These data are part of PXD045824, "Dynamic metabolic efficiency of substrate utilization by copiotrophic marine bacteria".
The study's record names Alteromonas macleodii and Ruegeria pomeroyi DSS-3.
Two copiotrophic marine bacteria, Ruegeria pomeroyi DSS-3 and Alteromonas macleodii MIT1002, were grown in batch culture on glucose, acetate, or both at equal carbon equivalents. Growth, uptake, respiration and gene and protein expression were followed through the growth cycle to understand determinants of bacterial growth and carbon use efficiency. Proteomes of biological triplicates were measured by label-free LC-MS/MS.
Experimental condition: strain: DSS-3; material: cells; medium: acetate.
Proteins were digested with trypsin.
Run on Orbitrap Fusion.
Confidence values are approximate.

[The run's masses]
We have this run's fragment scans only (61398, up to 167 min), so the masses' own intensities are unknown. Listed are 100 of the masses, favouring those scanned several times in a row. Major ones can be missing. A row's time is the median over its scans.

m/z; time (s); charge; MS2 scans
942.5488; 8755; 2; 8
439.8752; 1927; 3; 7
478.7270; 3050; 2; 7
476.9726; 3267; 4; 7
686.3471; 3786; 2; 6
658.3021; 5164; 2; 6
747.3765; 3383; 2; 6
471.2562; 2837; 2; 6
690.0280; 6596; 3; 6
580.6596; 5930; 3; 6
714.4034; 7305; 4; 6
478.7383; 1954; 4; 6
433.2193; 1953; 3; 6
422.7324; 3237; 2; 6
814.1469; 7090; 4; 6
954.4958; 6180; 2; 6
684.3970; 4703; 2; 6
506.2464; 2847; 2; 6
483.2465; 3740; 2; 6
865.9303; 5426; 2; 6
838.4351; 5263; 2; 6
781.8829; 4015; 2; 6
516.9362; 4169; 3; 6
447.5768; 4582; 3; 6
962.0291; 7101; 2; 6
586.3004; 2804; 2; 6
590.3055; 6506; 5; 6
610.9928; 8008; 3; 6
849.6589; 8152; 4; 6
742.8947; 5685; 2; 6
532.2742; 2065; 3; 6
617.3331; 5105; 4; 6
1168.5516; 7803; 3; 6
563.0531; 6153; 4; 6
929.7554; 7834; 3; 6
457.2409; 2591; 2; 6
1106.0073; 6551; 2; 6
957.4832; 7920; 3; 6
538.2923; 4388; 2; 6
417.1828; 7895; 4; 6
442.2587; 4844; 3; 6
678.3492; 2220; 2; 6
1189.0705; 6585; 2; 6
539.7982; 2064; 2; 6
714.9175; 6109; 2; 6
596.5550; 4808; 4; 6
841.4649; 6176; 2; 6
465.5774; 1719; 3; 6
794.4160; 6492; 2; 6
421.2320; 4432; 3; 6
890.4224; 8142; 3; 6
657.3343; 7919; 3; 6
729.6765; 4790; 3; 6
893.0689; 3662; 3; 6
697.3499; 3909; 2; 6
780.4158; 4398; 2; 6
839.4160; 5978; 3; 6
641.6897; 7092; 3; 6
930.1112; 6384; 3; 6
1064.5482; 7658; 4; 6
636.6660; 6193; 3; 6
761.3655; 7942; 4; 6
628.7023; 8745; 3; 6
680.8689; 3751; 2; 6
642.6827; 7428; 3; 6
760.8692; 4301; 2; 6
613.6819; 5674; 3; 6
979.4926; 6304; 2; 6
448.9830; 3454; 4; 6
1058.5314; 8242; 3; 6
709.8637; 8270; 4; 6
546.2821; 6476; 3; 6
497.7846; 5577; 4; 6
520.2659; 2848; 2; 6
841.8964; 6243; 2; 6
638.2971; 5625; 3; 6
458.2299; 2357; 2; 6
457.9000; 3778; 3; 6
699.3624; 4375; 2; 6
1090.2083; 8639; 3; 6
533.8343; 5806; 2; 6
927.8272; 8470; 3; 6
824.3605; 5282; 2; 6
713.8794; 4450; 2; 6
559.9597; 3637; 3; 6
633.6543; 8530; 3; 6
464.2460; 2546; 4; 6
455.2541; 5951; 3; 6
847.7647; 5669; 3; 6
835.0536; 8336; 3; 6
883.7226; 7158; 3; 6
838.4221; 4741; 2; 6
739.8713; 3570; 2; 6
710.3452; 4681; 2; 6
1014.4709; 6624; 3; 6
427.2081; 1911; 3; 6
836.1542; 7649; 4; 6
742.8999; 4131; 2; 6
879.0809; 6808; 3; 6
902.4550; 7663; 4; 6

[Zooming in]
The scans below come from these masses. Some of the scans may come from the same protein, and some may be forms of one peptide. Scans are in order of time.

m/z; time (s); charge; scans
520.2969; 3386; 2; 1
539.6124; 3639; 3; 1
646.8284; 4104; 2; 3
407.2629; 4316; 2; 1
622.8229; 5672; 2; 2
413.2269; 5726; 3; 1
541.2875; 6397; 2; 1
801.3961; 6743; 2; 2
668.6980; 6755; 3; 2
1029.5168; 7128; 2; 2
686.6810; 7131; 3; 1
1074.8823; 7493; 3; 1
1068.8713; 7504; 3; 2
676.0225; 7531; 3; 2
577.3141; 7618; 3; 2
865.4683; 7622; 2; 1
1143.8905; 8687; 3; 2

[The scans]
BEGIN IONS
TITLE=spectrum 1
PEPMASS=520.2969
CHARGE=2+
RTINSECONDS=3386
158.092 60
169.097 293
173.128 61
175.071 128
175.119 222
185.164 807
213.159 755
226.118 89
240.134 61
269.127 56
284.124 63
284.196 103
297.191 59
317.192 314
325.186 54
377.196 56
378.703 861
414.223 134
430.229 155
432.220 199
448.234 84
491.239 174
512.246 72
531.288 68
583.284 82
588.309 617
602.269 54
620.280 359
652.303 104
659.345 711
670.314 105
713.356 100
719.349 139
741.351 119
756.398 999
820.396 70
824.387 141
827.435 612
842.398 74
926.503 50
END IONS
Leading candidate: LVAPAGVDAAR [almost certain, 99%]
Source protein: Cytosol aminopeptidase family protein (SPO3717, Q5LM47)
Marked peaks: 756.40: y8 | 378.70: y8 2+ | 185.16: a2 | 213.16: b2 | 659.35: y7 | 588.31: y6 | 827.44: y9 | 317.19: y3 | 169.10: int AP | 175.12: y1 | 432.22: y4 | 414.22: y9 2+ | 284.20: b3 | 226.12: int PAG | 531.29: y5 | 240.13: int APA | 158.09: y1-NH3 | 325.19: int PAGV | 926.50: y10

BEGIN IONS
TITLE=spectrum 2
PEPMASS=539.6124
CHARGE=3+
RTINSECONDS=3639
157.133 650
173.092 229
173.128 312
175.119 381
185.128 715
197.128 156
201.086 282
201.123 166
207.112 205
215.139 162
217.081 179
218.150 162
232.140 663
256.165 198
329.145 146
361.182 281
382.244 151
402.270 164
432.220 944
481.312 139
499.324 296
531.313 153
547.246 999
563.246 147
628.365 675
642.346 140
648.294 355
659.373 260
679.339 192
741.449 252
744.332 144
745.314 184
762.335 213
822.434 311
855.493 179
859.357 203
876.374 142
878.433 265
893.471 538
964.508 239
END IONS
Leading candidate: KGLTVEINNTDAEGR [almost certain, 99%]
Source protein: Cytosol aminopeptidase family protein (SPO3717, Q5LM47)
Marked peaks: 547.25: y5 | 432.22: y4 | 628.37: b6 | 232.14: y2 | 175.12: y1 | 648.29: y6 | 173.13: int TV-CO | 499.32: b5 | 201.09: int AE | 361.18: y3 | 741.45: b7 | 173.09: int AE-CO | 762.34: y7 | 859.36: y8-NH3 | 745.31: y7-NH3 | 217.08: int TD | 855.49: b8 | 201.12: int TV | 215.14: int LT | 197.13: int LT-H2O | 382.24: b4-H2O | 744.33: y7-H2O | 876.37: y8 | 481.31: b5-H2O
Likely co-fragmented peptide: LAAYQEAIAK (2+), giving 185.13: b2 | 218.15: y2 | 256.17: b3 | 402.27: y4 | 531.31: y5 | 659.37: y6 | 822.43: y7 | 893.47: y8 | 964.51: y9

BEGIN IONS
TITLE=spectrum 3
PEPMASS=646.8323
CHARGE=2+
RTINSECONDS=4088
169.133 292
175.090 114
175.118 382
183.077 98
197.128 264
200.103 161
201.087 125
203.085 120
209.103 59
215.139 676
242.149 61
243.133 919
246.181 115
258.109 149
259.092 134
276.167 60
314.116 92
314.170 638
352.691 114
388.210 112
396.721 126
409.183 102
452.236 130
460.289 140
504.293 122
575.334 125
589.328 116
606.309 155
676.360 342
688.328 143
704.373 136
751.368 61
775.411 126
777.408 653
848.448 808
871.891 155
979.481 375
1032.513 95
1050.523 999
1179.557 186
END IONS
Leading candidate: IEAMATSEALTR [highly likely, 90%]
Source protein: Cytosol aminopeptidase family protein (SPO3717, Q5LM47)
Marked peaks: 1050.52: y10 | 243.13: b2 | 848.45: y8 | 215.14: a2 | 777.41: y7 | 314.17: b3 | 175.12: y1 | 979.48: y9 | 676.36: y6 | 1179.56: y11 | 460.29: y4 | 201.09: int EA | 203.09: int AM | 589.33: y5 | 175.09: int AM-CO | 183.08: int EA-H2O | 1032.51: y10-H2O | 276.17: y2

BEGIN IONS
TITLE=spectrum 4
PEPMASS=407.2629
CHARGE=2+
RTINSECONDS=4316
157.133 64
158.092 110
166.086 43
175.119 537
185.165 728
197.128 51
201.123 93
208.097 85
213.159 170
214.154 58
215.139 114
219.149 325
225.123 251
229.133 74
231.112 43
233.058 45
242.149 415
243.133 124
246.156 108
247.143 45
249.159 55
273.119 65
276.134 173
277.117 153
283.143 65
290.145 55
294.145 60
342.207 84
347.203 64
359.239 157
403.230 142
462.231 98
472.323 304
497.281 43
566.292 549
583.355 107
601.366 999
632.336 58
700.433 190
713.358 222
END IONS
Leading candidate: LVELIAR [almost certain, 99%]
Source protein: Peptidyl-tRNA hydrolase domain protein (SPO0127, Q5LWS3)
Marked peaks: 601.37: y5 | 185.17: a2 | 175.12: y1 | 472.32: y4 | 225.12: int EL-H2O | 700.43: y6 | 213.16: b2 | 359.24: y3 | 243.13: int EL | 215.14: int EL-CO | 158.09: y1-NH3 | 246.16: y2 | 583.36: y5-H2O

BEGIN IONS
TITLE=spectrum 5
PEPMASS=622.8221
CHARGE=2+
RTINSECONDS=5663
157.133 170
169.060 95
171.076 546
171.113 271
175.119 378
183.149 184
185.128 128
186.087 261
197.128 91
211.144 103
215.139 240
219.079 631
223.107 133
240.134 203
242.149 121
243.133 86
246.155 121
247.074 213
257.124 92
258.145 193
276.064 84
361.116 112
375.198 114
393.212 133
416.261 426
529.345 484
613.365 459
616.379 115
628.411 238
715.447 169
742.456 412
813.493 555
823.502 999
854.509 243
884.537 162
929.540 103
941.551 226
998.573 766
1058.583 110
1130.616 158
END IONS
Leading candidate: DMGGAANVLGLAR [almost certain, 99%]
Source protein: Cytosol aminopeptidase family protein (SPO3717, Q5LM47)
Marked peaks: 998.57: y11 | 219.08: a2 | 813.49: y8 | 529.35: y5 | 416.26: y4 | 742.46: y7 | 175.12: y1 | 171.11: int LG | 186.09: int AN | 628.41: y6 | 941.55: y10 | 247.07: b2 | 157.13: int LA-CO | 884.54: y9 | 185.13: int LA | 246.16: y2 | 242.15: int GLA | 361.12: b4 | 257.12: int AAN

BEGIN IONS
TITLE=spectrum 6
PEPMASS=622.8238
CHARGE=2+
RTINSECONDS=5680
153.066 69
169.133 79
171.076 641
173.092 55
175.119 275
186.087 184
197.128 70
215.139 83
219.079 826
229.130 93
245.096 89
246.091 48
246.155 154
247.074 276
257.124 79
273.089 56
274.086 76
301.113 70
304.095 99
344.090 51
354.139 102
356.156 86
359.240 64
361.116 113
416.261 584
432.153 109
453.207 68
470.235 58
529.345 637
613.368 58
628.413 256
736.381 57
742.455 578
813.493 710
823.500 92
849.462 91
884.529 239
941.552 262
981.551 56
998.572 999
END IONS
The same precursor as scan 5 and at about the same time. Shared peaks include that scan's y4, y5, y6, y7, y8, y9, y10 and y11.
Leading candidate: DMGGAANVLGLAR [almost certain, 99%]
Source protein: Cytosol aminopeptidase family protein (SPO3717, Q5LM47)
Marked peaks: 998.57: y11 | 219.08: a2 | 813.49: y8 | 529.35: y5 | 416.26: y4 | 742.46: y7 | 247.07: b2 | 175.12: y1 | 941.55: y10 | 628.41: y6 | 884.53: y9 | 186.09: int AN | 246.16: y2 | 361.12: b4 | 432.15: b5 | 304.10: b3 | 229.13: y2-NH3 | 257.12: int AAN | 359.24: y3 | 981.55: y11-NH3 | 246.09: int MGG

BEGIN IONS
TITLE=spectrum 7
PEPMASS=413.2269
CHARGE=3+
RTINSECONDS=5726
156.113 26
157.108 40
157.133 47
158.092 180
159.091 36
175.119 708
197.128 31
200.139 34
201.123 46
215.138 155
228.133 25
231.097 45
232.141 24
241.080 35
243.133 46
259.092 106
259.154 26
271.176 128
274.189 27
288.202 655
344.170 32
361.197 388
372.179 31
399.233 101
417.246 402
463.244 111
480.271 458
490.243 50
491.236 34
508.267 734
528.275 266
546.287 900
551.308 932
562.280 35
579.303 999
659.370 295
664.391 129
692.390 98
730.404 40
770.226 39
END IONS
Leading candidate: RFGFALEEIR [almost certain, 99%]
Source protein: Transcriptional regulator, merR family (SPO2912, Q5LPD6)
Marked peaks: 579.30: b5 | 551.31: a5 | 546.29: y4 | 508.27: b4 | 175.12: y1 | 288.20: y2 | 480.27: a4 | 417.25: y3 | 361.20: b3 | 659.37: y5 | 528.28: y4-H2O | 158.09: y1-NH3 | 215.14: int LE-CO | 664.39: a6 | 271.18: y2-NH3 | 259.09: int EE | 399.23: y3-H2O | 692.39: b6 | 243.13: int LE | 231.10: int EE-CO | 157.11: y1-H2O | 730.40: y6 | 562.28: b5-NH3 | 241.08: int EE-H2O | 491.24: b4-NH3 | 344.17: b3-NH3

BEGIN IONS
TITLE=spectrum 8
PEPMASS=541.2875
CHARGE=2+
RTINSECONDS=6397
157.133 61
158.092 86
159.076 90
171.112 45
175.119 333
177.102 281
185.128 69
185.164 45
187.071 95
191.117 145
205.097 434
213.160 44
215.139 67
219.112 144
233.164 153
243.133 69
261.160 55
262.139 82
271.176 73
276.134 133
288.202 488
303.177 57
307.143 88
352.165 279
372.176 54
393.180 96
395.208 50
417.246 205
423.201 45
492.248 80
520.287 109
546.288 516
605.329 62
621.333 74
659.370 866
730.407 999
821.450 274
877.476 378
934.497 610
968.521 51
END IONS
Relative to scan 7, this peptide measures about 156.10 Da lighter. Recurring here: scan 7's y1, y2, y3, y4, y5 and y6. Moved by the same mass: that scan's b3 to 205.10 (b2 here), b4 to 352.17 (b3 here), b5 to 423.20 (b4 here).
Leading candidate: FGFALEEIR [almost certain, 99%]
Source protein: Transcriptional regulator, merR family (SPO2912, Q5LPD6)
Marked peaks: 730.41: y6 | 659.37: y5 | 934.50: y8 | 546.29: y4 | 288.20: y2 | 205.10: b2 | 877.48: y7 | 175.12: y1 | 177.10: a2 | 352.17: b3 | 417.25: y3 | 191.12: int FA-CO | 219.11: int FA | 276.13: int GFA | 158.09: y1-NH3 | 271.18: y2-NH3 | 185.13: int AL | 243.13: int LE | 215.14: int LE-CO | 157.13: int AL-CO | 372.18: int LEE | 395.21: a4 | 423.20: b4

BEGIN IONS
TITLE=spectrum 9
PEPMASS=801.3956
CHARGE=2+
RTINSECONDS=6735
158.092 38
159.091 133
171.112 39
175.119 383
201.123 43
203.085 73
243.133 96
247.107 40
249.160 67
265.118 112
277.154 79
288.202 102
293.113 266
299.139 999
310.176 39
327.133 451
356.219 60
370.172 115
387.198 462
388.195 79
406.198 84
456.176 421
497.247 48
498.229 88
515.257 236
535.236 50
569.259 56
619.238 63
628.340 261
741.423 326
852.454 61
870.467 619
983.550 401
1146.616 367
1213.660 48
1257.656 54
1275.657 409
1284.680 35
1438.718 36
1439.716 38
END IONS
Leading candidate: YYEYIELLQPDR [almost certain, 99%]
Source protein: Transcriptional regulator, merR family (SPO2912, Q5LPD6)
Marked peaks: 299.14: a2 | 870.47: y7 | 387.20: y3 | 327.13: b2 | 456.18: b3 | 1275.66: y10 | 983.55: y8 | 175.12: y1 | 1146.62: y9 | 741.42: y6 | 293.11: int YE | 628.34: y5 | 515.26: y4 | 370.17: y3-NH3 | 265.12: int YE-CO | 243.13: int IE | 498.23: y4-NH3 | 406.20: int EYI | 277.15: int YI | 249.16: int YI-CO | 619.24: b4 | 852.45: y7-H2O | 356.22: int IEL | 569.26: int YEYI | 1257.66: y10-H2O | 535.24: int EYIE | 497.25: y4-H2O | 158.09: y1-NH3 | 1439.72: y11 isotope | 1438.72: y11

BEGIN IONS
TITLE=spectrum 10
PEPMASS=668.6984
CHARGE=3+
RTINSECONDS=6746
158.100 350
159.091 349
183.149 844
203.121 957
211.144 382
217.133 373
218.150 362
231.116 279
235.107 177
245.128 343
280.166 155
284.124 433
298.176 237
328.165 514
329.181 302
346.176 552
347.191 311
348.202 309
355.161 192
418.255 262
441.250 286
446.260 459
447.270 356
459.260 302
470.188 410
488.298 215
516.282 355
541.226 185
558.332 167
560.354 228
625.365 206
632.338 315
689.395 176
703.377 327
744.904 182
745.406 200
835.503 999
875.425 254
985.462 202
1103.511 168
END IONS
Leading candidate: PLSFAPADADALPLHVIEK [highly likely, 90%]
Source protein: Cytosol aminopeptidase family protein (SPO3717, Q5LM47)
Marked peaks: 835.50: y7 | 183.15: a2 | 284.12: int PAD | 470.19: int PADAD | 211.14: b2 | 447.27: int PLHV | 516.28: b5 | 348.20: int PLH | 418.26: y7 2+ | 298.18: b3 | 560.35: int PLHVI | 625.37: y5 | 985.46: b10 | 745.41: y14 2+ isotope | 355.16: int APAD | 541.23: int PADADA | 744.90: y14 2+ | 689.40: int PLHVIE | 280.17: b3-H2O
Likely co-fragmented peptide: MVPFTIVNGGNGDAWVEAK (3+), giving 218.15: y2 | 231.12: b2 | 347.19: y3 | 446.26: y4 | 632.34: y5 | 703.38: y6 | 875.43: y8 | 1103.51: y11

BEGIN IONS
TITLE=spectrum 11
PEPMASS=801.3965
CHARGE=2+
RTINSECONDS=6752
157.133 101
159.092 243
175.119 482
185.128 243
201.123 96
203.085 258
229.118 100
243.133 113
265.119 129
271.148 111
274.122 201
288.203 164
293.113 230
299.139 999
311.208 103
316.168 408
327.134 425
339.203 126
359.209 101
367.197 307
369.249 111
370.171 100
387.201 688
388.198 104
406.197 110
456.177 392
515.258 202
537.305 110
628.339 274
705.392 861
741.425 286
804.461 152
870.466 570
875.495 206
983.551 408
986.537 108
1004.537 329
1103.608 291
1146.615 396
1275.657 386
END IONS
The same precursor as scan 9 and at about the same time. Recurring here: scan 9's y3, y4, y5, y6, y7, y8, y9 and y10.
Leading candidate: YYEYIELLQPDR [almost certain, 99%]
Source protein: Transcriptional regulator, merR family (SPO2912, Q5LPD6)
Marked peaks: 299.14: a2 | 387.20: y3 | 870.47: y7 | 175.12: y1 | 327.13: b2 | 983.55: y8 | 1146.62: y9 | 456.18: b3 | 1275.66: y10 | 741.43: y6 | 628.34: y5 | 293.11: int YE | 515.26: y4 | 265.12: int YE-CO | 339.20: int LQP | 243.13: int IE | 406.20: int EYI | 370.17: y3-NH3
Likely co-fragmented peptide: IAMALVEAVPAGIYGK (2+), giving 185.13: b2 | 316.17: b3 | 367.20: y3 | 537.31: y5 | 705.39: y7 | 804.46: y8 | 875.50: y9 | 1004.54: y10 | 1103.61: y11

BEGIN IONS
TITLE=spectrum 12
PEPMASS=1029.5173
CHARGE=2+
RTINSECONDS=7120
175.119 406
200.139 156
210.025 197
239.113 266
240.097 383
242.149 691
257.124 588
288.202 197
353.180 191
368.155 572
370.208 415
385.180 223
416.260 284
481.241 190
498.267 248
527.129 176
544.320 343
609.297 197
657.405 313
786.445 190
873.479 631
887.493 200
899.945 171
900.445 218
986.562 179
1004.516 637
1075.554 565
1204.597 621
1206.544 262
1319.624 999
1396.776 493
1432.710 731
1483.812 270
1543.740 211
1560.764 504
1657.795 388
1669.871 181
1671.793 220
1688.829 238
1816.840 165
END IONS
Leading candidate: LQQQQLDEAMSELQQLR [almost certain, 99%]
Source protein: Transcriptional regulator, merR family (SPO2912, Q5LPD6)
Marked peaks: 1319.62: y11 | 1432.71: y12 | 242.15: b2 | 1004.52: y8 | 873.48: y7 | 1204.60: y10 | 257.12: int QQ | 1075.55: y9 | 1560.76: y13 | 370.21: b3 | 175.12: y1 | 544.32: y4 | 657.41: y5 | 416.26: y3 | 498.27: b4 | 1688.83: y14 | 385.18: int QQQ | 1671.79: y14-NH3 | 900.45: y15-H2O 2+ isotope | 1543.74: y13-NH3 | 288.20: y2 | 609.30: b5-NH3 | 353.18: b3-NH3 | 786.45: y6 | 481.24: b4-NH3 | 899.95: y15-H2O 2+

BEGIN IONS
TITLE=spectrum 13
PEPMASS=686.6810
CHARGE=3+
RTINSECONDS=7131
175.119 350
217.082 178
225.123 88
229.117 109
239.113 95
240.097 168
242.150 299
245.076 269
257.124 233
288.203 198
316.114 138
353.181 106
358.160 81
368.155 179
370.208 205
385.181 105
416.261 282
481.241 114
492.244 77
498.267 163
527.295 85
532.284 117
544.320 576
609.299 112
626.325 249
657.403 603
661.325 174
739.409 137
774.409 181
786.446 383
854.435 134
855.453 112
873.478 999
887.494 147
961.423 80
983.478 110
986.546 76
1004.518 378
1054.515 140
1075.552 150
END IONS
Same neutral mass as scan 12, at another charge and at about the same time. Shared peaks include that scan's y2, y3, y4, y5, y6, y7, y8 and y9.
Leading candidate: LQQQQLDEAMSELQQLR [almost certain, 99%]
Source protein: Transcriptional regulator, merR family (SPO2912, Q5LPD6)
Marked peaks: 873.48: y7 | 657.40: y5 | 544.32: y4 | 786.45: y6 | 1004.52: y8 | 175.12: y1 | 242.15: b2 | 416.26: y3 | 245.08: int DE | 626.33: b5 | 257.12: int QQ | 370.21: b3 | 288.20: y2 | 217.08: int SE | 498.27: b4 | 1075.55: y9 | 1054.52: b9 | 316.11: int DEA | 739.41: b6 | 854.44: b7 | 481.24: b4-NH3 | 609.30: b5-NH3 | 983.48: b8 | 229.12: int LD | 353.18: b3-NH3 | 385.18: int QQQ | 225.12: b2-NH3 | 527.30: y4-NH3 | 358.16: int LDE

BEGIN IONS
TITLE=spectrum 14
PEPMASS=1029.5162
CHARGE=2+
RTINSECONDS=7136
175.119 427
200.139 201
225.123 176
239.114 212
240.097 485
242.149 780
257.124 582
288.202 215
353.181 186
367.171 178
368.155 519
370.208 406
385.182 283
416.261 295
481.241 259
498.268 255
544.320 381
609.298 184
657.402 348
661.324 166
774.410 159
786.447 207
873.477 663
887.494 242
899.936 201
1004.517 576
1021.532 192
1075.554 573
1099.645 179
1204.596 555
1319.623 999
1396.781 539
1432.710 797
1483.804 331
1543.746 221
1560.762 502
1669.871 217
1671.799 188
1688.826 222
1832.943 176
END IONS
Same precursor as scan 12 and at about the same time. The peaks in common include scan 12's y7, y8, y9, y10, y11, y12, y13 and y14.
Leading candidate: LQQQQLDEAMSELQQLR [almost certain, 99%]
Source protein: Transcriptional regulator, merR family (SPO2912, Q5LPD6)
Marked peaks: 1319.62: y11 | 1432.71: y12 | 242.15: b2 | 873.48: y7 | 257.12: int QQ | 1004.52: y8 | 1075.55: y9 | 1204.60: y10 | 1560.76: y13 | 175.12: y1 | 370.21: b3 | 544.32: y4 | 657.40: y5 | 416.26: y3 | 385.18: int QQQ | 481.24: b4-NH3 | 498.27: b4 | 1688.83: y14 | 1543.75: y13-NH3 | 288.20: y2 | 786.45: y6 | 899.94: y15-H2O 2+ | 1671.80: y14-NH3 | 353.18: b3-NH3 | 609.30: b5-NH3 | 225.12: b2-NH3

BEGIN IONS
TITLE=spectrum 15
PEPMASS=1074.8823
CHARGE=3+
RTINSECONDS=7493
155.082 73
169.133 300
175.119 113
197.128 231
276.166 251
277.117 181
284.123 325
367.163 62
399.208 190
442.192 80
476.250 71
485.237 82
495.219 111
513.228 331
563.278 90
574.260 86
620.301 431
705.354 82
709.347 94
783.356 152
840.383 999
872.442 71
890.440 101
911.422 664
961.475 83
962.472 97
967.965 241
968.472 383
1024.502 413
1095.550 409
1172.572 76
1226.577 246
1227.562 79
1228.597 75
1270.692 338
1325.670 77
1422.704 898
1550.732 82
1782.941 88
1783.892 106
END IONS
Leading candidate: ASGFTGAIGQALPVP[Oxidation]GETGAPVMALAGYGSAETR as its M+2 isotope [about even, 55%]; alternatively ASGFTGAIGQALP[Oxidation]VPGETGAPVMALAGYGSAETR as its M+2 isotope [less likely, 30%]
Too few site-determining ions to place the modification firmly.
Source protein: Cytosol aminopeptidase family protein (SPO3717, Q5LM47)
Marked peaks (best match): 840.38: y8 | 1422.70: y14 | 911.42: y9 | 620.30: y6 | 1024.50: y10 | 1095.55: y11 | 1270.69: b14 | 169.13: int PV-CO | 276.17: y2 | 1226.58: y12 | 197.13: int PV | 399.21: int APVM | 783.36: y7 | 175.12: y1 | 890.44: b10 | 962.47: b11 isotope | 563.28: y5 | 574.26: b7-H2O | 961.48: b11 | 705.35: b8 | 1325.67: y13 | 476.25: y4 | 872.44: b10-H2O

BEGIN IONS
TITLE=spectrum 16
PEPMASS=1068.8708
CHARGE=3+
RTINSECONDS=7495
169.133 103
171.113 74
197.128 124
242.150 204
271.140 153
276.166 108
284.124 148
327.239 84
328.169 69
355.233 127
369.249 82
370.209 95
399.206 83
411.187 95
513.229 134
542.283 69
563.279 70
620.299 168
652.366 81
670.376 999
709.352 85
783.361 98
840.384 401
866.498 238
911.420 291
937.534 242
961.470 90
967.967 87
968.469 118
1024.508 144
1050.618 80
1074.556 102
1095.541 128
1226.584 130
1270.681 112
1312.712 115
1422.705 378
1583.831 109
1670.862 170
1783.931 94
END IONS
Leading candidate: ASGFTGAIGQALPVPGETGAPVMALAGYGSAETR [highly likely, 90%]
Source protein: Cytosol aminopeptidase family protein (SPO3717, Q5LM47)
Marked peaks: 840.38: y8 | 1422.71: y14 | 911.42: y9 | 620.30: y6 | 284.12: int PGE | 1024.51: y10 | 513.23: int PGETGA | 1226.58: y12 | 1095.54: y11 | 968.47: y20 2+ isotope | 1270.68: b14 | 276.17: y2 | 1074.56: b12 | 783.36: y7 | 370.21: int AIGQ | 961.47: b11 | 967.97: y20 2+ | 399.21: int APVM | 563.28: y5 | 328.17: int PVM
Likely co-fragmented peptide: VAALLSGDVDFIAPVPPTDLK (2+), giving 171.11: b2 | 242.15: b3 | 355.23: b4 | 670.38: y6 | 866.50: y8 | 937.53: y9 | 1050.62: y10 | 1312.71: y12 | 1583.83: y15 | 1670.86: y16

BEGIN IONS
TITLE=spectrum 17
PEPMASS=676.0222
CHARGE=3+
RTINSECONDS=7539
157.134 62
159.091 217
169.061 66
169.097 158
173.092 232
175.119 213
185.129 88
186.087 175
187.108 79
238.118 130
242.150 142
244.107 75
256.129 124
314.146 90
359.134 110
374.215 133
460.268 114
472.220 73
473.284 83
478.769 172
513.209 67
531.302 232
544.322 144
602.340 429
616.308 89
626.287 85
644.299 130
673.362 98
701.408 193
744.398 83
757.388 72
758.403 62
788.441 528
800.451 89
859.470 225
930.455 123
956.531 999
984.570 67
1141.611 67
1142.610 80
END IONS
Leading candidate: TALDGWLQGQPASVAAWVR [almost certain, 99%]
Source protein: Cytosol aminopeptidase family protein (SPO3717, Q5LM47)
Marked peaks: 956.53: y9 | 788.44: y7 | 602.34: y5 | 531.30: y4 | 173.09: b2 | 159.09: Imm-W | 175.12: y1 | 701.41: y6 | 186.09: int QG | 478.77: y9 2+ | 169.10: int PA | 242.15: int LQ | 238.12: int PAS-H2O | 644.30: b6 | 256.13: int PAS | 460.27: y3 | 359.13: int DGW | 314.15: int QGQ | 616.31: a6 | 185.13: int AL | 626.29: b6-H2O | 1142.61: y11 isotope | 187.11: int SV | 244.11: int GW | 472.22: int LDGW | 757.39: b7 | 1141.61: y11 | 157.13: int AL-CO

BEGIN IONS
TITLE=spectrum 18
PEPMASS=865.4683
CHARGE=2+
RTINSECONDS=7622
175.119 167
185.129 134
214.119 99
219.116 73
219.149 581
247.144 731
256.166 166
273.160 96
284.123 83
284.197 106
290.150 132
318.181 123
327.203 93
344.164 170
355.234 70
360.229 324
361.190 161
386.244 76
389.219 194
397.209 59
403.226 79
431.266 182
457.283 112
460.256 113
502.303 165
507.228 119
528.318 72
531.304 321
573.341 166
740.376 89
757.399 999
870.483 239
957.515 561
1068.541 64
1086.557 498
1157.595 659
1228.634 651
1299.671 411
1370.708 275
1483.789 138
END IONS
Leading candidate: FVLAAAAESLPEGIWR [almost certain, 99%]
Source protein: Cytosol aminopeptidase family protein (SPO3717, Q5LM47)
Marked peaks: 757.40: y6 | 247.14: b2 | 1157.60: y10 | 1228.63: y11 | 219.15: a2 | 957.52: y8 | 1086.56: y9 | 1299.67: y12 | 360.23: b3 | 531.30: y4 | 1370.71: y13 | 870.48: y7 | 431.27: b4 | 175.12: y1 | 573.34: b6 | 256.17: int LAA | 502.30: b5 | 1483.79: y14 | 185.13: int LA | 284.20: int VLA | 214.12: int AAA | 327.20: int LAAA | 740.38: y6-NH3 | 284.12: int PEG | 355.23: int VLAA | 1068.54: y9-H2O | 397.21: int LPEG

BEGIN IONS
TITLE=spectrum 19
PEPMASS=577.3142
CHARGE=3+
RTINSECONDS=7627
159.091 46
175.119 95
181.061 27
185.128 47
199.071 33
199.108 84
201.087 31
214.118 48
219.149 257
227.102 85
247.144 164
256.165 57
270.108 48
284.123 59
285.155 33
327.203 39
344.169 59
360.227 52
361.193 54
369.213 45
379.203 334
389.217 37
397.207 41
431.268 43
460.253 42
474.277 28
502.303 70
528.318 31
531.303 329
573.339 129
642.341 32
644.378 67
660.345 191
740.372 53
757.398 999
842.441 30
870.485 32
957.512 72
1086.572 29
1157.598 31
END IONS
Same neutral mass as scan 18, in a different charge state and at about the same time. The peaks in common include scan 18's b6, y1, y4, y6, y7, y8, y9 and y10.
Leading candidate: FVLAAAAESLPEGIWR [almost certain, 99%]
Source protein: Cytosol aminopeptidase family protein (SPO3717, Q5LM47)
Marked peaks: 757.40: y6 | 379.20: y6 2+ | 531.30: y4 | 219.15: a2 | 660.35: y5 | 247.14: b2 | 573.34: b6 | 175.12: y1 | 227.10: int PE | 199.11: int PE-CO | 957.51: y8 | 502.30: b5 | 644.38: b7 | 344.17: y2-NH3 | 284.12: int PEG | 256.17: int LAA | 361.19: y2 | 740.37: y6-NH3 | 360.23: b3 | 214.12: int AAA | 185.13: int LA | 159.09: Imm-W | 431.27: b4 | 397.21: int LPEG | 327.20: int LAAA | 285.16: int AAAA | 642.34: y5-H2O | 870.49: y7 | 201.09: int AE | 1157.60: y10 | 842.44: b9-H2O | 1086.57: y9 | 474.28: y3

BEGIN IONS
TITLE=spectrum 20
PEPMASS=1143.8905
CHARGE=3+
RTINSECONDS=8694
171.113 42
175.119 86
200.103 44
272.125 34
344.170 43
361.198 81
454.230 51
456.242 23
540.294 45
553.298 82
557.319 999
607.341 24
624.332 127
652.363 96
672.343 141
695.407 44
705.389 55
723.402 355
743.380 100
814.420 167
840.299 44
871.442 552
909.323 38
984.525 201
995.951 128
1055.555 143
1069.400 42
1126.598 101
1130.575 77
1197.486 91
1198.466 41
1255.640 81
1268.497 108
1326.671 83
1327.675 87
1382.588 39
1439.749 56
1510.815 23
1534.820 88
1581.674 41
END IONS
Leading candidate: VAVGPDLAPFYSDDDSAAQALAEAALGAADPVWR [almost certain, 99%]
Source protein: Cytosol aminopeptidase family protein (SPO3717, Q5LM47)
Marked peaks: 557.32: y4 | 871.44: y8 | 723.40: b8 | 984.53: y9 | 814.42: y7 | 1055.56: y10 | 672.34: y5 | 1126.60: y11 | 743.38: y6 | 652.36: b7 | 1327.68: y13 isotope | 175.12: y1 | 1326.67: y13 | 361.20: y2 | 1255.64: y12 | 1130.58: b11 | 1439.75: y14 | 705.39: b8-H2O | 540.29: y4-NH3 | 695.41: a8 | 200.10: int AQ | 344.17: y2-NH3 | 171.11: b2 | 272.13: int AEA | 1510.82: y15

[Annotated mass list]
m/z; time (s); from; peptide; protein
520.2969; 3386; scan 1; LVAPAGVDAAR; Cytosol aminopeptidase family protein (Q5LM47)
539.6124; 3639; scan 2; KGLTVEINNTDAEGR; Cytosol aminopeptidase family protein (Q5LM47)
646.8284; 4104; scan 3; IEAMATSEALTR; Cytosol aminopeptidase family protein (Q5LM47)
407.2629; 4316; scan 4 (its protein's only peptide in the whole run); LVELIAR; Peptidyl-tRNA hydrolase domain protein (Q5LWS3) (rests on one peptide)
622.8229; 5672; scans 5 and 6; DMGGAANVLGLAR; Cytosol aminopeptidase family protein (Q5LM47)
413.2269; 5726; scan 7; RFGFALEEIR; Transcriptional regulator, merR family (Q5LPD6)
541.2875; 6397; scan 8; FGFALEEIR; Transcriptional regulator, merR family (Q5LPD6)
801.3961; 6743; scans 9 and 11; YYEYIELLQPDR; Transcriptional regulator, merR family (Q5LPD6)
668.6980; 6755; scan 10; PLSFAPADADALPLHVIEK; Cytosol aminopeptidase family protein (Q5LM47)
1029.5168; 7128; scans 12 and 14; LQQQQLDEAMSELQQLR; Transcriptional regulator, merR family (Q5LPD6)
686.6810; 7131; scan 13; LQQQQLDEAMSELQQLR; Transcriptional regulator, merR family (Q5LPD6)
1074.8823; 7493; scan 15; ASGFTGAIGQALPVP[Oxidation]GETGAPVMALAGYGSAETR as its M+2 isotope (site uncertain); Cytosol aminopeptidase family protein (Q5LM47)
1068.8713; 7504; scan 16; ASGFTGAIGQALPVPGETGAPVMALAGYGSAETR; Cytosol aminopeptidase family protein (Q5LM47)
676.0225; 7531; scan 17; TALDGWLQGQPASVAAWVR; Cytosol aminopeptidase family protein (Q5LM47)
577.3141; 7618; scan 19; FVLAAAAESLPEGIWR; Cytosol aminopeptidase family protein (Q5LM47)
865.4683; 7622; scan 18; FVLAAAAESLPEGIWR; Cytosol aminopeptidase family protein (Q5LM47)
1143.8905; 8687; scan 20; VAVGPDLAPFYSDDDSAAQALAEAALGAADPVWR; Cytosol aminopeptidase family protein (Q5LM47)

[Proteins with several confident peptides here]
- Scans 1, 2, 3, 5, 6, 10, 15, 16, 17, 18, 19 and 20: 9 peptides of Cytosol aminopeptidase family protein (SPO3717, Q5LM47). These scans cover residues 2-73, 78-93, 130-152, 251-263, 300-314 and 344-377 of its 459 residues.
- Scans 7, 8, 9, 11, 12, 13 and 14: 4 peptides of Transcriptional regulator, merR family (SPO2912, Q5LPD6). These scans cover residues 24-35, 58-67 and 98-114 of its 122 residues.